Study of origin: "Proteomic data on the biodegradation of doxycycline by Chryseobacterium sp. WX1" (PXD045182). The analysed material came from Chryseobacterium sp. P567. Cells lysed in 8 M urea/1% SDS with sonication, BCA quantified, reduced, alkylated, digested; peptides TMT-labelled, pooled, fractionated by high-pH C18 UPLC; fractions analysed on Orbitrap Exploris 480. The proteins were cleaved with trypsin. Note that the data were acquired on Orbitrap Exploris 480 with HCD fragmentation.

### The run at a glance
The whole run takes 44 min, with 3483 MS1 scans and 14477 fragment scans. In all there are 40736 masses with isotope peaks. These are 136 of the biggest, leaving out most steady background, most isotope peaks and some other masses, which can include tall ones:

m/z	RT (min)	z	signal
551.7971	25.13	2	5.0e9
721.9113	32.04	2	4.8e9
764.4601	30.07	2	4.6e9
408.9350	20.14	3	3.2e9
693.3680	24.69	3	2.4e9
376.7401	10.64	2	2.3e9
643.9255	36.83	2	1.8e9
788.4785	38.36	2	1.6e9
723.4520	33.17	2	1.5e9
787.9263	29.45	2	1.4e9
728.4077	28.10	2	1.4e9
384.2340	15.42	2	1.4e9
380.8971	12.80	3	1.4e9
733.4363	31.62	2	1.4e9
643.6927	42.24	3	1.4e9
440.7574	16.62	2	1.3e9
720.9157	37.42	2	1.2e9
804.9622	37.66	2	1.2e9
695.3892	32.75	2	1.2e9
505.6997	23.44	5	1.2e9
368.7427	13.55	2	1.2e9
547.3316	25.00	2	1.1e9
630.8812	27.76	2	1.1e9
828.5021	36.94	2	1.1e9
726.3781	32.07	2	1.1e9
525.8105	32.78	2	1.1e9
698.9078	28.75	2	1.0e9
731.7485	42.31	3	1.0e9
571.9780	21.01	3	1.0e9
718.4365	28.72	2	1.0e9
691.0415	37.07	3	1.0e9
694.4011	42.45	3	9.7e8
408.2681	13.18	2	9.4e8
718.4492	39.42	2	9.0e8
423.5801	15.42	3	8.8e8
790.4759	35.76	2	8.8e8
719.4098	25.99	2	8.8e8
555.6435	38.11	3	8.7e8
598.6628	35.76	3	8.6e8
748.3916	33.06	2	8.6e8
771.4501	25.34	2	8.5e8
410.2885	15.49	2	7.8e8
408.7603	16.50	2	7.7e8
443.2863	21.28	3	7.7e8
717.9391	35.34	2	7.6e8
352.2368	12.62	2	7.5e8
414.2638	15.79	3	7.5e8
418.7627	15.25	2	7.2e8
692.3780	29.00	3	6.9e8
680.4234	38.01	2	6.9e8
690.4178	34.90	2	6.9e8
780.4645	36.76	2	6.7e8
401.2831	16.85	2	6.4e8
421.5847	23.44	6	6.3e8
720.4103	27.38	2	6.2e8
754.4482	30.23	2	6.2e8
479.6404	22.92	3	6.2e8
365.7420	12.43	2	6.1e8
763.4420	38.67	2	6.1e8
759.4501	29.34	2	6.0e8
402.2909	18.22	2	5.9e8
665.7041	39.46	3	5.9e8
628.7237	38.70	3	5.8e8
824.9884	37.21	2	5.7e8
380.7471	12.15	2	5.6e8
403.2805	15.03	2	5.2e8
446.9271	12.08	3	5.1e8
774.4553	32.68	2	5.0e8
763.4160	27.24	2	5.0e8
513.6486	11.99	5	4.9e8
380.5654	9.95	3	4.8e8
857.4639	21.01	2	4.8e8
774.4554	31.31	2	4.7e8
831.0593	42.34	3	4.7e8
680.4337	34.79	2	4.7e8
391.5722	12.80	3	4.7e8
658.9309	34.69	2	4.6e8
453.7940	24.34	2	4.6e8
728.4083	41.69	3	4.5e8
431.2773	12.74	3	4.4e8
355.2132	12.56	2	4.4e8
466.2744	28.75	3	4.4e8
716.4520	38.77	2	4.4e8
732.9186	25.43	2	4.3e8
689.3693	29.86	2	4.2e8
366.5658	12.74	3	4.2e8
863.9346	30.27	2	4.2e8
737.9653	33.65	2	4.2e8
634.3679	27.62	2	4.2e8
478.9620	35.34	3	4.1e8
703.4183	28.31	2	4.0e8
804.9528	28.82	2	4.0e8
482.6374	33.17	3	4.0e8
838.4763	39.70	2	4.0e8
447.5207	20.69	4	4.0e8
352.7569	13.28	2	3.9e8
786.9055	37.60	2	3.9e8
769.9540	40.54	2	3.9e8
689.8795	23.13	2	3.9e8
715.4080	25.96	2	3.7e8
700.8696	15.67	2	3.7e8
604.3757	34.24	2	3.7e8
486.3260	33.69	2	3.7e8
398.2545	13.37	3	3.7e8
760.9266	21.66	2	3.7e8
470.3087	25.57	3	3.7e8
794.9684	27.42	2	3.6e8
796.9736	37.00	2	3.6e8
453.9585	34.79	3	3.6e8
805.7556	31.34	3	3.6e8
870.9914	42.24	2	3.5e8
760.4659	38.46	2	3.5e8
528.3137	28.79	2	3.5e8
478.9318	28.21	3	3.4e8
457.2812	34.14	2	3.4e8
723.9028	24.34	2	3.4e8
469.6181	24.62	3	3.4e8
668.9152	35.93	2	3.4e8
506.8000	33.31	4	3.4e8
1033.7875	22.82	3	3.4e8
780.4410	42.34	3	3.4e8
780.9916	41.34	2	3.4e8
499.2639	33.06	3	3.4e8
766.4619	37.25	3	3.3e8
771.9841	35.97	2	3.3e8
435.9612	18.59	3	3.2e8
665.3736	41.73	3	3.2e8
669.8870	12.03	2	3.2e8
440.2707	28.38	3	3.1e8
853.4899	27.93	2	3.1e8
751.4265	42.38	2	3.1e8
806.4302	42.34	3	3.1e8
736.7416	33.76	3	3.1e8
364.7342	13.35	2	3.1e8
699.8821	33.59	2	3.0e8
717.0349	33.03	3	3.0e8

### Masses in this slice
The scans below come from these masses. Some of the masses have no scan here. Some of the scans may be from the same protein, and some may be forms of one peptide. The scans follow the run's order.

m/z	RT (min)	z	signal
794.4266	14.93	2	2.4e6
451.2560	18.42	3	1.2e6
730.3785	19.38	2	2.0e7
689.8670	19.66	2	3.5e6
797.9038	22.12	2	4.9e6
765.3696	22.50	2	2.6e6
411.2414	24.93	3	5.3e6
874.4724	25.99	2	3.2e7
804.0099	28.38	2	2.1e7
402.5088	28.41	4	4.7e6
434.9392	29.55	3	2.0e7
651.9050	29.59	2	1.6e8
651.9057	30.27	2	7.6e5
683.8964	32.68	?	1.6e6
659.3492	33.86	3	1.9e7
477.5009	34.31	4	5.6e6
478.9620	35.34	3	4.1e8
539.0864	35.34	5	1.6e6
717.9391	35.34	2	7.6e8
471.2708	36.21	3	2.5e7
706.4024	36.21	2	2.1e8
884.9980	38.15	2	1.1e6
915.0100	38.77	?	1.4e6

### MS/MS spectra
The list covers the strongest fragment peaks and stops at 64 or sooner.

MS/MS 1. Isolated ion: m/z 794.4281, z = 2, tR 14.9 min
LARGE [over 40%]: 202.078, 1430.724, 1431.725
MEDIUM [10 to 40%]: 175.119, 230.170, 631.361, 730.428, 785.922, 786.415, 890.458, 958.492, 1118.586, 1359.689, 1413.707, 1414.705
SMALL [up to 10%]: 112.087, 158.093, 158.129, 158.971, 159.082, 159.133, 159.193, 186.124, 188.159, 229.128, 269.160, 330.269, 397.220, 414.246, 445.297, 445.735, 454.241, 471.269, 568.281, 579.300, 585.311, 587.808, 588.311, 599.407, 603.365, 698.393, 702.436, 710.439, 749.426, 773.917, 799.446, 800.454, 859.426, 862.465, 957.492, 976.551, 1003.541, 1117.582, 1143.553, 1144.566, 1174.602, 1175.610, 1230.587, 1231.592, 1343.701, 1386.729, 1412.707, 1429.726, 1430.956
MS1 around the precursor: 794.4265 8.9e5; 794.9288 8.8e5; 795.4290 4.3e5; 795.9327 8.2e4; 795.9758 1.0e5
Plausible peptides: {"(tmt)-KSGEVC(cam)LNGPAAR": "medium, 65%", "K(tmt)SGEVC(cam)LNGPAAR": "very low, 30%"}
Localization is not certain.
Peak annotations (top candidate):
imm. R-NH3	112.087
y1-NH3	158.093
y1	175.119
y2-NH3	229.128
cleaved tag	230.170
a1	330.269
y4-NH3	397.220
y4	414.246
b2	445.297
b6++	445.735
y5-NH3	454.241
y5	471.269
y6-NH3	568.281
y6	585.311
b9++	587.808
a4	603.365
b4	631.361
y7	698.393
a5	702.436
b5	730.428
a6	862.465
b6	890.458
y9	957.492
b7	1003.541
b8	1117.582
y11	1143.553
b9	1174.602
y12	1230.587

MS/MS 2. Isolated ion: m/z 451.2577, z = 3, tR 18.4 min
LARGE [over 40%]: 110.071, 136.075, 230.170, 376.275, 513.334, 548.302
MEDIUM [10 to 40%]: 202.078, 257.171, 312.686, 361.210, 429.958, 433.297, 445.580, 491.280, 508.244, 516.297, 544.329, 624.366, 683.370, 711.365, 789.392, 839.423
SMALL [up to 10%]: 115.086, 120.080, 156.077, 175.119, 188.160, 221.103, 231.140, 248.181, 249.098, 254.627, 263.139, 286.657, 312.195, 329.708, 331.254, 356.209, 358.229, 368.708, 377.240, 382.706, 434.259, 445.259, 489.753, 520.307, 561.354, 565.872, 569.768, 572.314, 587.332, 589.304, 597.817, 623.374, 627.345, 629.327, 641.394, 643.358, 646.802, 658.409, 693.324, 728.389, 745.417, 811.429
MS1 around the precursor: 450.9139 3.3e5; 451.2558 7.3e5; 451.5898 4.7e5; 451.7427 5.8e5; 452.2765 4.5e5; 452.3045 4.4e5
Plausible peptides: {"(tmt)-FGGGYQHK(tmt)": "high, 99%"}
Peak annotations:
imm. H	110.071
imm. F	120.080
imm. Y	136.075
cleaved tag	230.170
y2++	257.171
y3-NH3++	312.686
y1	376.275
b1	377.240
b2	434.259
precursor-NH3+++	445.580
b3	491.280
y2	513.334
a4	520.307
b4	548.302
y3-NH3	624.366
y3	641.394
a5	683.370
b5	711.365
a6	811.429
b6	839.423

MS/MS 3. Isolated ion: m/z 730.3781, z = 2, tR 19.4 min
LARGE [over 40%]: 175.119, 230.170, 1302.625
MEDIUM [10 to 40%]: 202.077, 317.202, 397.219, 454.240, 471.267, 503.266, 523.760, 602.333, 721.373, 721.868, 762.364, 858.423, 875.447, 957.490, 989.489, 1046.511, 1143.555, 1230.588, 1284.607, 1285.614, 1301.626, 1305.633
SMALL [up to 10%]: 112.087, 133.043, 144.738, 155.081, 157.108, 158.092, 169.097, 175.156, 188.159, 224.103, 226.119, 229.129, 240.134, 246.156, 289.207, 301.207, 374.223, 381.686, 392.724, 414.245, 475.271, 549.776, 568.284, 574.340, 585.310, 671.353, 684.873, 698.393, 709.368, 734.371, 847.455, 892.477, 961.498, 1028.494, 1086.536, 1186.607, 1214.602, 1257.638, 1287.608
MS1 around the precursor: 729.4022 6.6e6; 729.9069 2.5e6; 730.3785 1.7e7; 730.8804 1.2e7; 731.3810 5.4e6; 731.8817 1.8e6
Plausible peptides: {"(tmt)-SGEVC(cam)LNGPAAR": "high, 99%"}
Peak annotations:
imm. R-NH3	112.087
imm. C(cam)	133.043
internal GP	155.081
y1-H2O	157.108
y1-NH3	158.092
internal PA	169.097
y1	175.119
internal GPA	226.119
y2-NH3	229.129
cleaved tag	230.170
internal PAA	240.134
y2	246.156
a1	289.207
b1	317.202
b2	374.223
y4-NH3	397.219
y4	414.245
y5-NH3	454.240
y5	471.267
a3	475.271
b3	503.266
y6-NH3	568.284
a4	574.340
y6	585.310
b4	602.333
y7	698.393
precursor-H2O++	721.373
precursor-NH3++	721.868
a5	734.371
b5	762.364
a6	847.455
y8	858.423
b6	875.447
y9	957.490
a7	961.498
b7	989.489
b8-H2O	1028.494
b8	1046.511
y10	1086.536
b9	1143.555
a10	1186.607
b10	1214.602

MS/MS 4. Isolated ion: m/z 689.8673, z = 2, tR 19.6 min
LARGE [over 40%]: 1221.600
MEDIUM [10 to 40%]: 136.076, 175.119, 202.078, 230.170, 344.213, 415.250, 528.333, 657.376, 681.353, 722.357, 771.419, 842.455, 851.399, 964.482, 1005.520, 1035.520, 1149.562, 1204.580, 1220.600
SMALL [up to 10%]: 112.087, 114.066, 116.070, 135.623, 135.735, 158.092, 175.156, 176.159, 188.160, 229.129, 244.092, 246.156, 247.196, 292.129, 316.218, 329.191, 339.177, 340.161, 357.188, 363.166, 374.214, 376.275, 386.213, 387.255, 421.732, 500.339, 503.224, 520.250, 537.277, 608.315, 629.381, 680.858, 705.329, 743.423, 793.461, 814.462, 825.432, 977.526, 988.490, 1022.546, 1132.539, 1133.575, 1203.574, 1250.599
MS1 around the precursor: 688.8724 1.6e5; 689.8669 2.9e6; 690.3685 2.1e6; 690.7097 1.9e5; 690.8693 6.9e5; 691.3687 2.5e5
Plausible peptides: {"(tmt)-NAIENAYQAR": "high, 99%"}
Peak annotations:
imm. R-NH3	112.087
imm. Y	136.076
y1-NH3	158.092
y1	175.119
y2-NH3	229.129
cleaved tag	230.170
internal EN	244.092
y2	246.156
internal YQ	292.129
a1	316.218
b1	344.213
y3-NH3	357.188
internal AYQ	363.166
y3	374.214
a2	387.255
b2	415.250
a3	500.339
y4-NH3	520.250
b3	528.333
y4	537.277
y5	608.315
a4	629.381
b4	657.376
precursor-H2O++	680.858
precursor-NH3++	681.353
y6-NH3	705.329
y6	722.357
a5	743.423
b5	771.419
a6	814.462
b6-NH3	825.432
b6	842.455
y7	851.399
y8	964.482
a7	977.526
b7-NH3	988.490
b7	1005.520
y9	1035.520
b8	1133.575

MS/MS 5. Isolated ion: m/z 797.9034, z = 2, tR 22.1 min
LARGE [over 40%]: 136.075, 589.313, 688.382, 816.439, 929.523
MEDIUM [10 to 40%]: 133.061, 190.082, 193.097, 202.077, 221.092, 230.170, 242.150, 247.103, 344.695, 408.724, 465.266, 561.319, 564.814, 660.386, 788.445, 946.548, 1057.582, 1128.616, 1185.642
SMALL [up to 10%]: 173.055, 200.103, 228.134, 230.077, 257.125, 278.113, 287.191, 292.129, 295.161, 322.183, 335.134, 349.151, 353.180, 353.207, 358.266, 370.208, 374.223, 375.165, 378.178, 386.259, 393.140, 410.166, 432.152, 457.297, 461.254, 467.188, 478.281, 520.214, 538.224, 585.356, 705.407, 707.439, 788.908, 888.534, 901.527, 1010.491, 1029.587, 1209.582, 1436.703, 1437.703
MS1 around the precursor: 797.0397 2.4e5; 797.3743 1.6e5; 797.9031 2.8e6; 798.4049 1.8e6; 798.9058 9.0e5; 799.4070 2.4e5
Plausible peptides: {"(tmt)-GSSQVQLQAGYGGN": "high, 99%"}
Peak annotations:
y1	133.061
imm. Y	136.075
y2-NH3	173.055
y2	190.082
internal GY-CO	193.097
internal QA	200.103
internal GY	221.092
internal QV	228.134
y3-NH3	230.077
cleaved tag	230.170
internal QL	242.150
y3	247.103
internal QAG	257.125
internal GYG	278.113
b1	287.191
internal AGY	292.129
internal GYGG	335.134
internal AGYG	349.151
internal QLQ	370.208
b2	374.223
y4-NH3	393.140
y4	410.166
b3	461.254
y5	467.188
y6	538.224
a4	561.319
b4	589.313
a5	660.386
b5	688.382
a6	788.445
b6	816.439
a7	901.527
b7	929.523
a8	1029.587
b8	1057.582
b9	1128.616
b10	1185.642

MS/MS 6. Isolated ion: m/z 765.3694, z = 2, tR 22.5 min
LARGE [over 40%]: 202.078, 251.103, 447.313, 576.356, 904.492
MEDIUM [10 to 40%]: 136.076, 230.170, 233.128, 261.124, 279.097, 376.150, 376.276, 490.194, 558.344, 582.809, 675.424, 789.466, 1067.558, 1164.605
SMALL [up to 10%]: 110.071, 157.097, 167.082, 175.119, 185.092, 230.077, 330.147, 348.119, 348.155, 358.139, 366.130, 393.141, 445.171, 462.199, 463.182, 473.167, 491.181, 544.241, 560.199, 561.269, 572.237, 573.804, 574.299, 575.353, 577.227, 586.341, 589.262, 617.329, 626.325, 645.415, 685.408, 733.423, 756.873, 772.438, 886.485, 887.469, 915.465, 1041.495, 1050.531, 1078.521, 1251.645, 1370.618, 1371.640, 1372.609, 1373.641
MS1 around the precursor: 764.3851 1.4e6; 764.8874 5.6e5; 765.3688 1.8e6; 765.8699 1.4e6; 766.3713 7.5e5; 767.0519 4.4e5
Plausible peptides: {"DYSPYDNVEAK(tmt)": "high, 99%"}
Peak annotations:
imm. Y	136.076
internal SP-CO	157.097
internal SP-H2O	167.082
internal SP	185.092
internal DN	230.077
cleaved tag	230.170
internal PY-CO	233.128
a2	251.103
internal PY	261.124
b2	279.097
internal YSP-H2O	330.147
b3-H2O	348.119
internal YSP	348.155
b3	366.130
internal PYD	376.150
y1	376.276
internal YDN	393.141
b4-H2O	445.171
y2	447.313
b4	463.182
internal PYDN	490.194
y3-H2O	558.344
y8-H2O++	573.804
y8-NH3++	574.299
y3	576.356
y8++	582.809
internal PYDNV	589.262
y9++	626.325
y4	675.424
y5-NH3	772.438
y5	789.466
y6-H2O	886.485
y6-NH3	887.469
y6	904.492
y7-NH3	1050.531
y7	1067.558
y8	1164.605
y9	1251.645

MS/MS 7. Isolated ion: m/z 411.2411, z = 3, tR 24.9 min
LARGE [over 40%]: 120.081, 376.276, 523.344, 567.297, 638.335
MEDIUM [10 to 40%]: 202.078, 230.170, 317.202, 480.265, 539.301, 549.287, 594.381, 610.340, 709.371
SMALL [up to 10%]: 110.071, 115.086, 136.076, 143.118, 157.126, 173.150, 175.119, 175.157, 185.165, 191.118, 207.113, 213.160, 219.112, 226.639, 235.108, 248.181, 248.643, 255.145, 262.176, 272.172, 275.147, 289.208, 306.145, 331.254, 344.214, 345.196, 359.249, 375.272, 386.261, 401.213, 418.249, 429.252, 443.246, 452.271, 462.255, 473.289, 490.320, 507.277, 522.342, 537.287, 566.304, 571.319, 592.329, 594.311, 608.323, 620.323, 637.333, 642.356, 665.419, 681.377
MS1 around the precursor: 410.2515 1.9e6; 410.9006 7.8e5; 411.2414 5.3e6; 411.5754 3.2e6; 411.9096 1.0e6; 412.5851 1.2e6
Plausible peptides: {"(tmt)-SYSAAFK(tmt)": "fairly high, 90%"}
Peak annotations:
imm. F	120.081
imm. Y	136.076
internal AF-CO	191.118
internal AF	219.112
cleaved tag	230.170
y2++	262.176
a1	289.208
b1	317.202
y1-NH3	359.249
y1	376.276
a2	452.271
b2-H2O	462.255
b2	480.265
y2	523.344
a3	539.301
b3-H2O	549.287
b3	567.297
y3	594.381
a4	610.340
b4-H2O	620.323
b4	638.335
y4	665.419
a5	681.377
b5	709.371

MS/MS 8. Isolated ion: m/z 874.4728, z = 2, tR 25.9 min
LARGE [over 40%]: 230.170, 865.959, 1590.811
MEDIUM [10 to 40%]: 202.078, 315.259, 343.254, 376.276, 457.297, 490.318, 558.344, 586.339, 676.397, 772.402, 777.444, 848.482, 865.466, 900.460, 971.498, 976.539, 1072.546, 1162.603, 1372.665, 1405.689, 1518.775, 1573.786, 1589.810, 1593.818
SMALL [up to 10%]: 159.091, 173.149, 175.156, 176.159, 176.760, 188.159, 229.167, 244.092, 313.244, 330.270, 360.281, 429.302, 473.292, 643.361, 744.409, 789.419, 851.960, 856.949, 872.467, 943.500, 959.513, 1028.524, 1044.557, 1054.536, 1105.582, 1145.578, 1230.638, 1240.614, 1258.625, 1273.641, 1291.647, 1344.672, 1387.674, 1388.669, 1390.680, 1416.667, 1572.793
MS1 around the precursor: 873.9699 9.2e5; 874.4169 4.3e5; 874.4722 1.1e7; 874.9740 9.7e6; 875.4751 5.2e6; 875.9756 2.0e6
Plausible peptides: {"(tmt)-INEGEQATWNK(tmt)": "high, 99%"}
Peak annotations:
imm. W	159.091
cleaved tag	230.170
internal NE	244.092
a1	315.259
b1	343.254
y1	376.276
a2	429.302
b2	457.297
y2-NH3	473.292
y2	490.318
a3	558.344
b3	586.339
b4	643.361
y3	676.397
a5	744.409
b5	772.402
y4	777.444
y5	848.482
precursor-H2O++	865.466
precursor-NH3++	865.959
a6	872.467
b6	900.460
a7	943.500
y6-NH3	959.513
b7	971.498
y6	976.539
a8	1044.557
b8-H2O	1054.536
b8	1072.546
y7	1105.582
y8-NH3	1145.578
y8	1162.603
a9	1230.638
b9-H2O	1240.614
b9	1258.625
y9-H2O	1273.641
y9	1291.647
a10	1344.672
b10	1372.665
y10-H2O	1387.674
y10-NH3	1388.669
y10	1405.689

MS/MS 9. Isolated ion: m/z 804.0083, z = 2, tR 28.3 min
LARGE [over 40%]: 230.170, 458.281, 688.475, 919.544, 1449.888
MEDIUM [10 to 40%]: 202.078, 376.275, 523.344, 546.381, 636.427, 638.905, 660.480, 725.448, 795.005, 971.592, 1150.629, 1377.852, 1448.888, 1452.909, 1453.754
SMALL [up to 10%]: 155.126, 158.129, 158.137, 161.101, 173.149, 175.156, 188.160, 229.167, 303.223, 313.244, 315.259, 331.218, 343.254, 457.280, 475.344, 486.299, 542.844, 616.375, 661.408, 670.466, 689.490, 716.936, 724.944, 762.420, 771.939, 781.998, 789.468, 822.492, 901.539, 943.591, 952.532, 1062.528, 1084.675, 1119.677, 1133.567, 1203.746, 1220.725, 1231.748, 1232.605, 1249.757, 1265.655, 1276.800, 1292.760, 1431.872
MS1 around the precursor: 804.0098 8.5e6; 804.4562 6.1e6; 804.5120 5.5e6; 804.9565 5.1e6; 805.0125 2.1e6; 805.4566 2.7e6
Plausible peptides: {"(tmt)-TK(tmt)PGELFK(tmt)": "fairly high, 85%", "none of these": "very low, 15%"}
Peak annotations:
cleaved tag	230.170
a1	303.223
b1	331.218
y1	376.275
b5++	486.299
y2	523.344
b6++	542.844
b7++	616.375
y3	636.427
y7++	638.905
a2	660.480
b2-H2O	670.466
b2	688.475
precursor-H2O++	795.005
y5	822.492
y6-H2O	901.539
y6	919.544
a5	943.591
b5	971.592
b6	1084.675
a7	1203.746
b7	1231.748
y7	1276.800

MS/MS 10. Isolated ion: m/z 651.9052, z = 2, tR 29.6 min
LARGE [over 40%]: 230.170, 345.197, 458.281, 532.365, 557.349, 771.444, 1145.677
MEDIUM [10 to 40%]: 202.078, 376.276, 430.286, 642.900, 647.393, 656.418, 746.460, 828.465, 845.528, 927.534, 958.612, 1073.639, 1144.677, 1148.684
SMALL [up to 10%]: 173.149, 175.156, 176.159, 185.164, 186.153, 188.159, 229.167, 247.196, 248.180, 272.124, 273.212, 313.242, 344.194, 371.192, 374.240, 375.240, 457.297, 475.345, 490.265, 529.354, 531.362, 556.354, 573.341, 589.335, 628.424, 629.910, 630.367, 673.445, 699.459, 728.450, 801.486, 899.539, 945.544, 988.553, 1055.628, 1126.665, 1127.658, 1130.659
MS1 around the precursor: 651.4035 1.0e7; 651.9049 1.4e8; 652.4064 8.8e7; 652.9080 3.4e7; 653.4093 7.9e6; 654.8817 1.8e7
Plausible peptides: {"(tmt)-DIVVDGVK(tmt)": "high, 99%"}
Peak annotations:
cleaved tag	230.170
internal VDG	272.124
b1	345.197
internal VVDG	371.192
y1	376.276
a2	430.286
b2	458.281
y2	475.345
a3	529.354
y3	532.365
b3	557.349
a4	628.424
y4-NH3	630.367
precursor-H2O++	642.900
y4	647.393
b4	656.418
y5-H2O	728.450
y5	746.460
b5	771.444
b6	828.465
y6	845.528
a7	899.539
b7	927.534
y7	958.612

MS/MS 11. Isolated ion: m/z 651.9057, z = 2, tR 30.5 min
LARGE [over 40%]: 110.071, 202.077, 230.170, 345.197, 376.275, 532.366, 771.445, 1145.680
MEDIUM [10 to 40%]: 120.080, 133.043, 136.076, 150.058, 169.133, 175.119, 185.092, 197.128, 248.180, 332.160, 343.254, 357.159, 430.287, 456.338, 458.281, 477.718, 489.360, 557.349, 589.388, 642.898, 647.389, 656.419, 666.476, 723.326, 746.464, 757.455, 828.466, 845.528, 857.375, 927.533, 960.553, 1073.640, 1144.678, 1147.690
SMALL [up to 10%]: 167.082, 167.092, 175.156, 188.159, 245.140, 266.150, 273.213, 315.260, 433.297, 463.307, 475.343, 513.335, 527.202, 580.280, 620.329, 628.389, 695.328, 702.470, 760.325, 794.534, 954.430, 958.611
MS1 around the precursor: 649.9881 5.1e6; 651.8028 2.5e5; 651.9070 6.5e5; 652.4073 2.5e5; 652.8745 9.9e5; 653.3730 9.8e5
The same precursor as scan 10. Recurring here: that scan's b7, y1, y2, y3, y4, y5, y6 and y7.
Plausible peptides: {"(tmt)-DIVVDGVK(tmt)": "high, 99%"}
Peak annotations:
cleaved tag	230.170
b1	345.197
y1	376.275
a2	430.287
b2	458.281
y2	475.343
y3	532.366
b3	557.349
precursor-H2O++	642.898
y4	647.389
b4	656.419
y5	746.464
b5	771.445
b6	828.466
y6	845.528
b7	927.533
y7	958.611

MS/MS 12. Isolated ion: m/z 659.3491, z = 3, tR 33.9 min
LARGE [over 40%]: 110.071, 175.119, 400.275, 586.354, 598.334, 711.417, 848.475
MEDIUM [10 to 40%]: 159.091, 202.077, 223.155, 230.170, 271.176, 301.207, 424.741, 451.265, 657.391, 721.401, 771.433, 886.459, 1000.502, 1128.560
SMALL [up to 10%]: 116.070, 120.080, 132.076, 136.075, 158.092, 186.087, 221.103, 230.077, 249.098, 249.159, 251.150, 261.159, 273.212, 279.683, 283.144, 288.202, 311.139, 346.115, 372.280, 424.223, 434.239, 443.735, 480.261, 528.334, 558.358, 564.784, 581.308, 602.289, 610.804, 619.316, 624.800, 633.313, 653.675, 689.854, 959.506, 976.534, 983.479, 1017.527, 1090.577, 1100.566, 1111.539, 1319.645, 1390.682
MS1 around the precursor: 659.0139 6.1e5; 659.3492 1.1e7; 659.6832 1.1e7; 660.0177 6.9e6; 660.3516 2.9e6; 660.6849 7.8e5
Plausible peptides: {"(tmt)-AVWANDNQHIFYIR": "high, 99%"}
Peak annotations:
imm. H	110.071
imm. F	120.080
imm. Y	136.075
y1-NH3	158.092
imm. W	159.091
y1	175.119
internal AN	186.087
internal HI-CO	223.155
internal ND	230.077
cleaved tag	230.170
internal HI	251.150
internal IF	261.159
y2-NH3	271.176
a1	273.212
internal FY-CO	283.144
y2	288.202
b1	301.207
internal FY	311.139
a2	372.280
b2	400.275
internal IFY	424.223
y6++	424.741
y3-NH3	434.239
y3	451.265
y7-NH3++	480.261
a3	558.358
y4-NH3	581.308
b3	586.354
y4	598.334
b9-NH3++	624.800
b9++	633.313
precursor-NH3+++	653.675
b4	657.391
b10++	689.854
y5	711.417
b5	771.433
y6	848.475
b6	886.459
y7-NH3	959.506
y7	976.534
b7-NH3	983.479
b7	1000.502
y8	1090.577
a8	1100.566
b8-NH3	1111.539
b8	1128.560
y10	1319.645
y11	1390.682

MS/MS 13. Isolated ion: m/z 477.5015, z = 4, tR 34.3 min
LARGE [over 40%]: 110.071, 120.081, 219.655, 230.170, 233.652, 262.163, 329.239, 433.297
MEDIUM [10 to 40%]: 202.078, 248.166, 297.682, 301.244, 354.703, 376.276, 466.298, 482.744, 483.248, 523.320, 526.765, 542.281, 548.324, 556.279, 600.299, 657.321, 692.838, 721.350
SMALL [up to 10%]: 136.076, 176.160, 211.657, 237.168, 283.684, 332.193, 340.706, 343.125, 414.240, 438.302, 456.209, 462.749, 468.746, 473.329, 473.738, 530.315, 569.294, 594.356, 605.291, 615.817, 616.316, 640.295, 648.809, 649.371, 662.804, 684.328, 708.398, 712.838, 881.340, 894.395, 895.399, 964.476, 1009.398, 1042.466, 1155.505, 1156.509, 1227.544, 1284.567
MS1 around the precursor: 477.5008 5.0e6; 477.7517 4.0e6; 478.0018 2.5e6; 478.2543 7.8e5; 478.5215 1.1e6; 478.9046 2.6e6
Plausible peptides: unknown

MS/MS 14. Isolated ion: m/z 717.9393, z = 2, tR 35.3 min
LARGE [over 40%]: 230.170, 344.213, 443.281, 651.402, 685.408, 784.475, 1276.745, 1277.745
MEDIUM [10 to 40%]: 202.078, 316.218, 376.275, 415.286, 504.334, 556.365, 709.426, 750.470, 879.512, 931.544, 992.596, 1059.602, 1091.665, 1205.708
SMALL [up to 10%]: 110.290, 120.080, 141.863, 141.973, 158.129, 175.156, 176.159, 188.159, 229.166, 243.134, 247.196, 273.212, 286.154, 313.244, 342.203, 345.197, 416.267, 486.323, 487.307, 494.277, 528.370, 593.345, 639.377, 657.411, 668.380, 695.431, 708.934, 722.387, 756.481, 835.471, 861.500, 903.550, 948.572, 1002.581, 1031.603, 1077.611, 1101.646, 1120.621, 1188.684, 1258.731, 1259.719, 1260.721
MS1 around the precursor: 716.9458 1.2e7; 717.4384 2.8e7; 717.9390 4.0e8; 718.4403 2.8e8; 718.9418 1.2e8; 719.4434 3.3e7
Plausible peptides: {"(tmt)-NVIEVFQK(tmt)": "high, 99%"}
Peak annotations:
imm. F	120.080
cleaved tag	230.170
internal IE	243.134
a1	316.218
internal VIE	342.203
b1	344.213
y1	376.275
a2	415.286
b2	443.281
y2-H2O	486.323
y2-NH3	487.307
y2	504.334
a3	528.370
b3	556.365
y3	651.402
a4	657.411
b4-NH3	668.380
b4	685.408
precursor-H2O++	708.934
precursor-NH3++	709.426
y4	750.470
a5	756.481
b5	784.475
y5-H2O	861.500
y5	879.512
a6	903.550
b6	931.544
y6	992.596
a7	1031.603
b7	1059.602
y7	1091.665

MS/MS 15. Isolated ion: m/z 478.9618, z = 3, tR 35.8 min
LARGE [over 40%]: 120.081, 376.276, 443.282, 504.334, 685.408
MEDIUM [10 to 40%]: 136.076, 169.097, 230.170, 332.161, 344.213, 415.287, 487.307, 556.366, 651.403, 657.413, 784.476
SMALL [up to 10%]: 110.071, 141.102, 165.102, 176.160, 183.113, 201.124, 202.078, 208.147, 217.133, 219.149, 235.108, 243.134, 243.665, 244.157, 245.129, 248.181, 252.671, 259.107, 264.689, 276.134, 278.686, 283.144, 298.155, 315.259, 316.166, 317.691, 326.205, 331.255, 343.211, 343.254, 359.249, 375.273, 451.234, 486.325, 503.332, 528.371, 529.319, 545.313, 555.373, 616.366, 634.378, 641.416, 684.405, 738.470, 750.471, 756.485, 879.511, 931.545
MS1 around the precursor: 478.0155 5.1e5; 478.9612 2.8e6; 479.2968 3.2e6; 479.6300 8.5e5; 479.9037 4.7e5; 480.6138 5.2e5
Same neutral mass as scan 14, in a different charge state. The peaks in common include scan 14's b4, b5, b6, y1, y2, y3, y4 and y5.
Plausible peptides: {"(tmt)-NVIEVFQK(tmt)": "high, 99%"}
Peak annotations:
imm. F	120.081
cleaved tag	230.170
internal IE	243.134
y2-NH3++	244.157
y2++	252.671
internal FQ	276.134
y3-NH3++	317.691
y3++	326.205
b1	344.213
y1-NH3	359.249
y1	376.276
a2	415.287
b2	443.282
y2-H2O	486.325
y2-NH3	487.307
y2	504.334
a3	528.371
b3	556.366
y3-NH3	634.378
y3	651.403
a4	657.413
b4	685.408
y4	750.471
a5	756.485
b5	784.476
y5	879.511
b6	931.545

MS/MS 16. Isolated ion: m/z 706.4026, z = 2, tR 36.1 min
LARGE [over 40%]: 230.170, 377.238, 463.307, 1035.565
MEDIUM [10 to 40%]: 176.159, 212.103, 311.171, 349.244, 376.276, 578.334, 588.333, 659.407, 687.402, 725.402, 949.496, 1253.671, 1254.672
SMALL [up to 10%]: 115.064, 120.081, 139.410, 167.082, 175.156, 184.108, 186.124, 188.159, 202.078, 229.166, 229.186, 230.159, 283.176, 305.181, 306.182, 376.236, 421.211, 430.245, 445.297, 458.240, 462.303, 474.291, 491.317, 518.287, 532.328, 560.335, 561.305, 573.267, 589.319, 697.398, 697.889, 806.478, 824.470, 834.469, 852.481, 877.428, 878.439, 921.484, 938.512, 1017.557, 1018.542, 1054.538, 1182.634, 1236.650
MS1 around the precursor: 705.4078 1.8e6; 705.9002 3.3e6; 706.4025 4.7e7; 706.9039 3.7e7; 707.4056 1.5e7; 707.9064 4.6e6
Plausible peptides: {"(tmt)-FPNVFDSK(tmt)": "high, 99%"}
Peak annotations:
imm. F	120.081
internal PN-CO	184.108
internal PN	212.103
cleaved tag	230.170
internal PNV	311.171
a1	349.244
y1	376.276
b1	377.238
y2-H2O	445.297
internal PNVF	458.240
y2	463.307
b2	474.291
y7++	518.287
a3	560.335
y3-NH3	561.305
internal PNVFD	573.267
y3	578.334
b3	588.333
a4	659.407
b4	687.402
precursor-H2O++	697.398
precursor-NH3++	697.889
y4	725.402
a5	806.478
y5	824.470
b5	834.469
y6-NH3	921.484
y6	938.512
b6	949.496
y7-H2O	1017.557
y7-NH3	1018.542
y7	1035.565

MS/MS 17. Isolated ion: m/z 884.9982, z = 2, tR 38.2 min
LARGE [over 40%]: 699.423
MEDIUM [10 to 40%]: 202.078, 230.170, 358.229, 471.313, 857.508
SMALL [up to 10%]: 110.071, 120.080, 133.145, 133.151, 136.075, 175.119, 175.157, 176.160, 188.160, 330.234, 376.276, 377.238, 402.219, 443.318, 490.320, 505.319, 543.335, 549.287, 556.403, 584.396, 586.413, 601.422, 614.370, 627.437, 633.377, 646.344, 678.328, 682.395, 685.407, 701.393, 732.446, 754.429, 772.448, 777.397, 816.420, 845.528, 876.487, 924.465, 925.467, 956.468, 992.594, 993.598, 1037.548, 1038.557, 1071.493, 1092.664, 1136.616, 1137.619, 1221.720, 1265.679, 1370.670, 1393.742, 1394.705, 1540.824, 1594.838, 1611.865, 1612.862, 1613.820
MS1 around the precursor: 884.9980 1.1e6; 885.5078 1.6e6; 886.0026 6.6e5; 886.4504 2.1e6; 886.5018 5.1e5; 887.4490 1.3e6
Plausible peptides: {"(tmt)-FGDEVFIVQEK(tmt)": "high, 99%"}
Peak annotations:
imm. F	120.080
cleaved tag	230.170
y1	376.276
b1	377.238
y2	505.319
b3	549.287
y3	633.377
b4	678.328
y4	732.446
b5	777.397
y5	845.528
precursor-NH3++	876.487
b6	924.465
y6	992.594
y6 iso1	993.598
b7	1037.548
b8	1136.616

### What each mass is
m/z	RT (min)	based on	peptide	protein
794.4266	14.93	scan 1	(tmt)-KSGEVC(cam)LNGPAAR (site uncertain)	panD
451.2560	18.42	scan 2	(tmt)-FGGGYQHK(tmt)	RNA ligase (ATP) (A0A411DPP0)
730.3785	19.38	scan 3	(tmt)-SGEVC(cam)LNGPAAR	panD
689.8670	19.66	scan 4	(tmt)-NAIENAYQAR	RNA ligase (ATP) (A0A411DPP0)
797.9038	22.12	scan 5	(tmt)-GSSQVQLQAGYGGN	bamA
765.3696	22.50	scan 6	DYSPYDNVEAK(tmt)	Proline-specific endopeptidase (A0A411DRD6)
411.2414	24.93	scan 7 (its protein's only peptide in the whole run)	(tmt)-SYSAAFK(tmt)	NADPH-dependent FMN reductase (A0A0N0ZVP1) (rests on one peptide)
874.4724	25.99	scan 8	(tmt)-INEGEQATWNK(tmt)	bamA
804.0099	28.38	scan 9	(tmt)-TK(tmt)PGELFK(tmt)	bamA
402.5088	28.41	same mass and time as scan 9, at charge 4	(tmt)-TK(tmt)PGELFK(tmt)	bamA
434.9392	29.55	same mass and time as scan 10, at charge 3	(tmt)-DIVVDGVK(tmt)	bamA
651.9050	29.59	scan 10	(tmt)-DIVVDGVK(tmt)	bamA
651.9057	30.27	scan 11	(tmt)-DIVVDGVK(tmt)	bamA
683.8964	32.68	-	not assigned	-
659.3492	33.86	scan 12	(tmt)-AVWANDNQHIFYIR	Proline-specific endopeptidase (A0A411DRD6)
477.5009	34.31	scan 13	not assigned	-
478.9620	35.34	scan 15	(tmt)-NVIEVFQK(tmt)	RNA ligase (ATP) (A0A411DPP0)
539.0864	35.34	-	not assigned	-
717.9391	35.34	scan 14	(tmt)-NVIEVFQK(tmt)	RNA ligase (ATP) (A0A411DPP0)
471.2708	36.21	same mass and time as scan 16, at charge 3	(tmt)-FPNVFDSK(tmt)	RNA ligase (ATP) (A0A411DPP0) (or a close relative)
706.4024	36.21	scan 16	(tmt)-FPNVFDSK(tmt)	RNA ligase (ATP) (A0A411DPP0) (or a close relative)
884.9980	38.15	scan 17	(tmt)-FGDEVFIVQEK(tmt)	RNA ligase (ATP) (A0A411DPP0)
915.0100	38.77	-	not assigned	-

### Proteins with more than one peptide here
- Scans 1 and 3: 2 peptides of Aspartate 1-decarboxylase (panD, A0A1Z3W426, Chryseobacterium indologenes). These scans cover residues 65-77 of its 116 residues.
- Scans 2, 4, 14, 15, 16 and 17: 5 peptides of RNA ligase (ATP) (EU348_14590, A0A411DPP0, Chryseobacterium indologenes). These scans cover residues 7-16, 26-36, 79-86, 104-111 and 178-185 of its 338 residues. 1 of the peptides could also come from a close relative.
- Scans 5, 8, 9, 10 and 11: 4 peptides of Outer membrane protein assembly factor BamA (bamA, A0A411DNP8, Chryseobacterium indologenes). These scans cover residues 46-53, 377-387, 407-414 and 459-472 of its 844 residues.
- Scans 6 and 12: 2 peptides of Proline-specific endopeptidase (EU348_17750, A0A411DRD6, Chryseobacterium indologenes). These scans cover residues 174-187 and 596-606 of its 680 residues.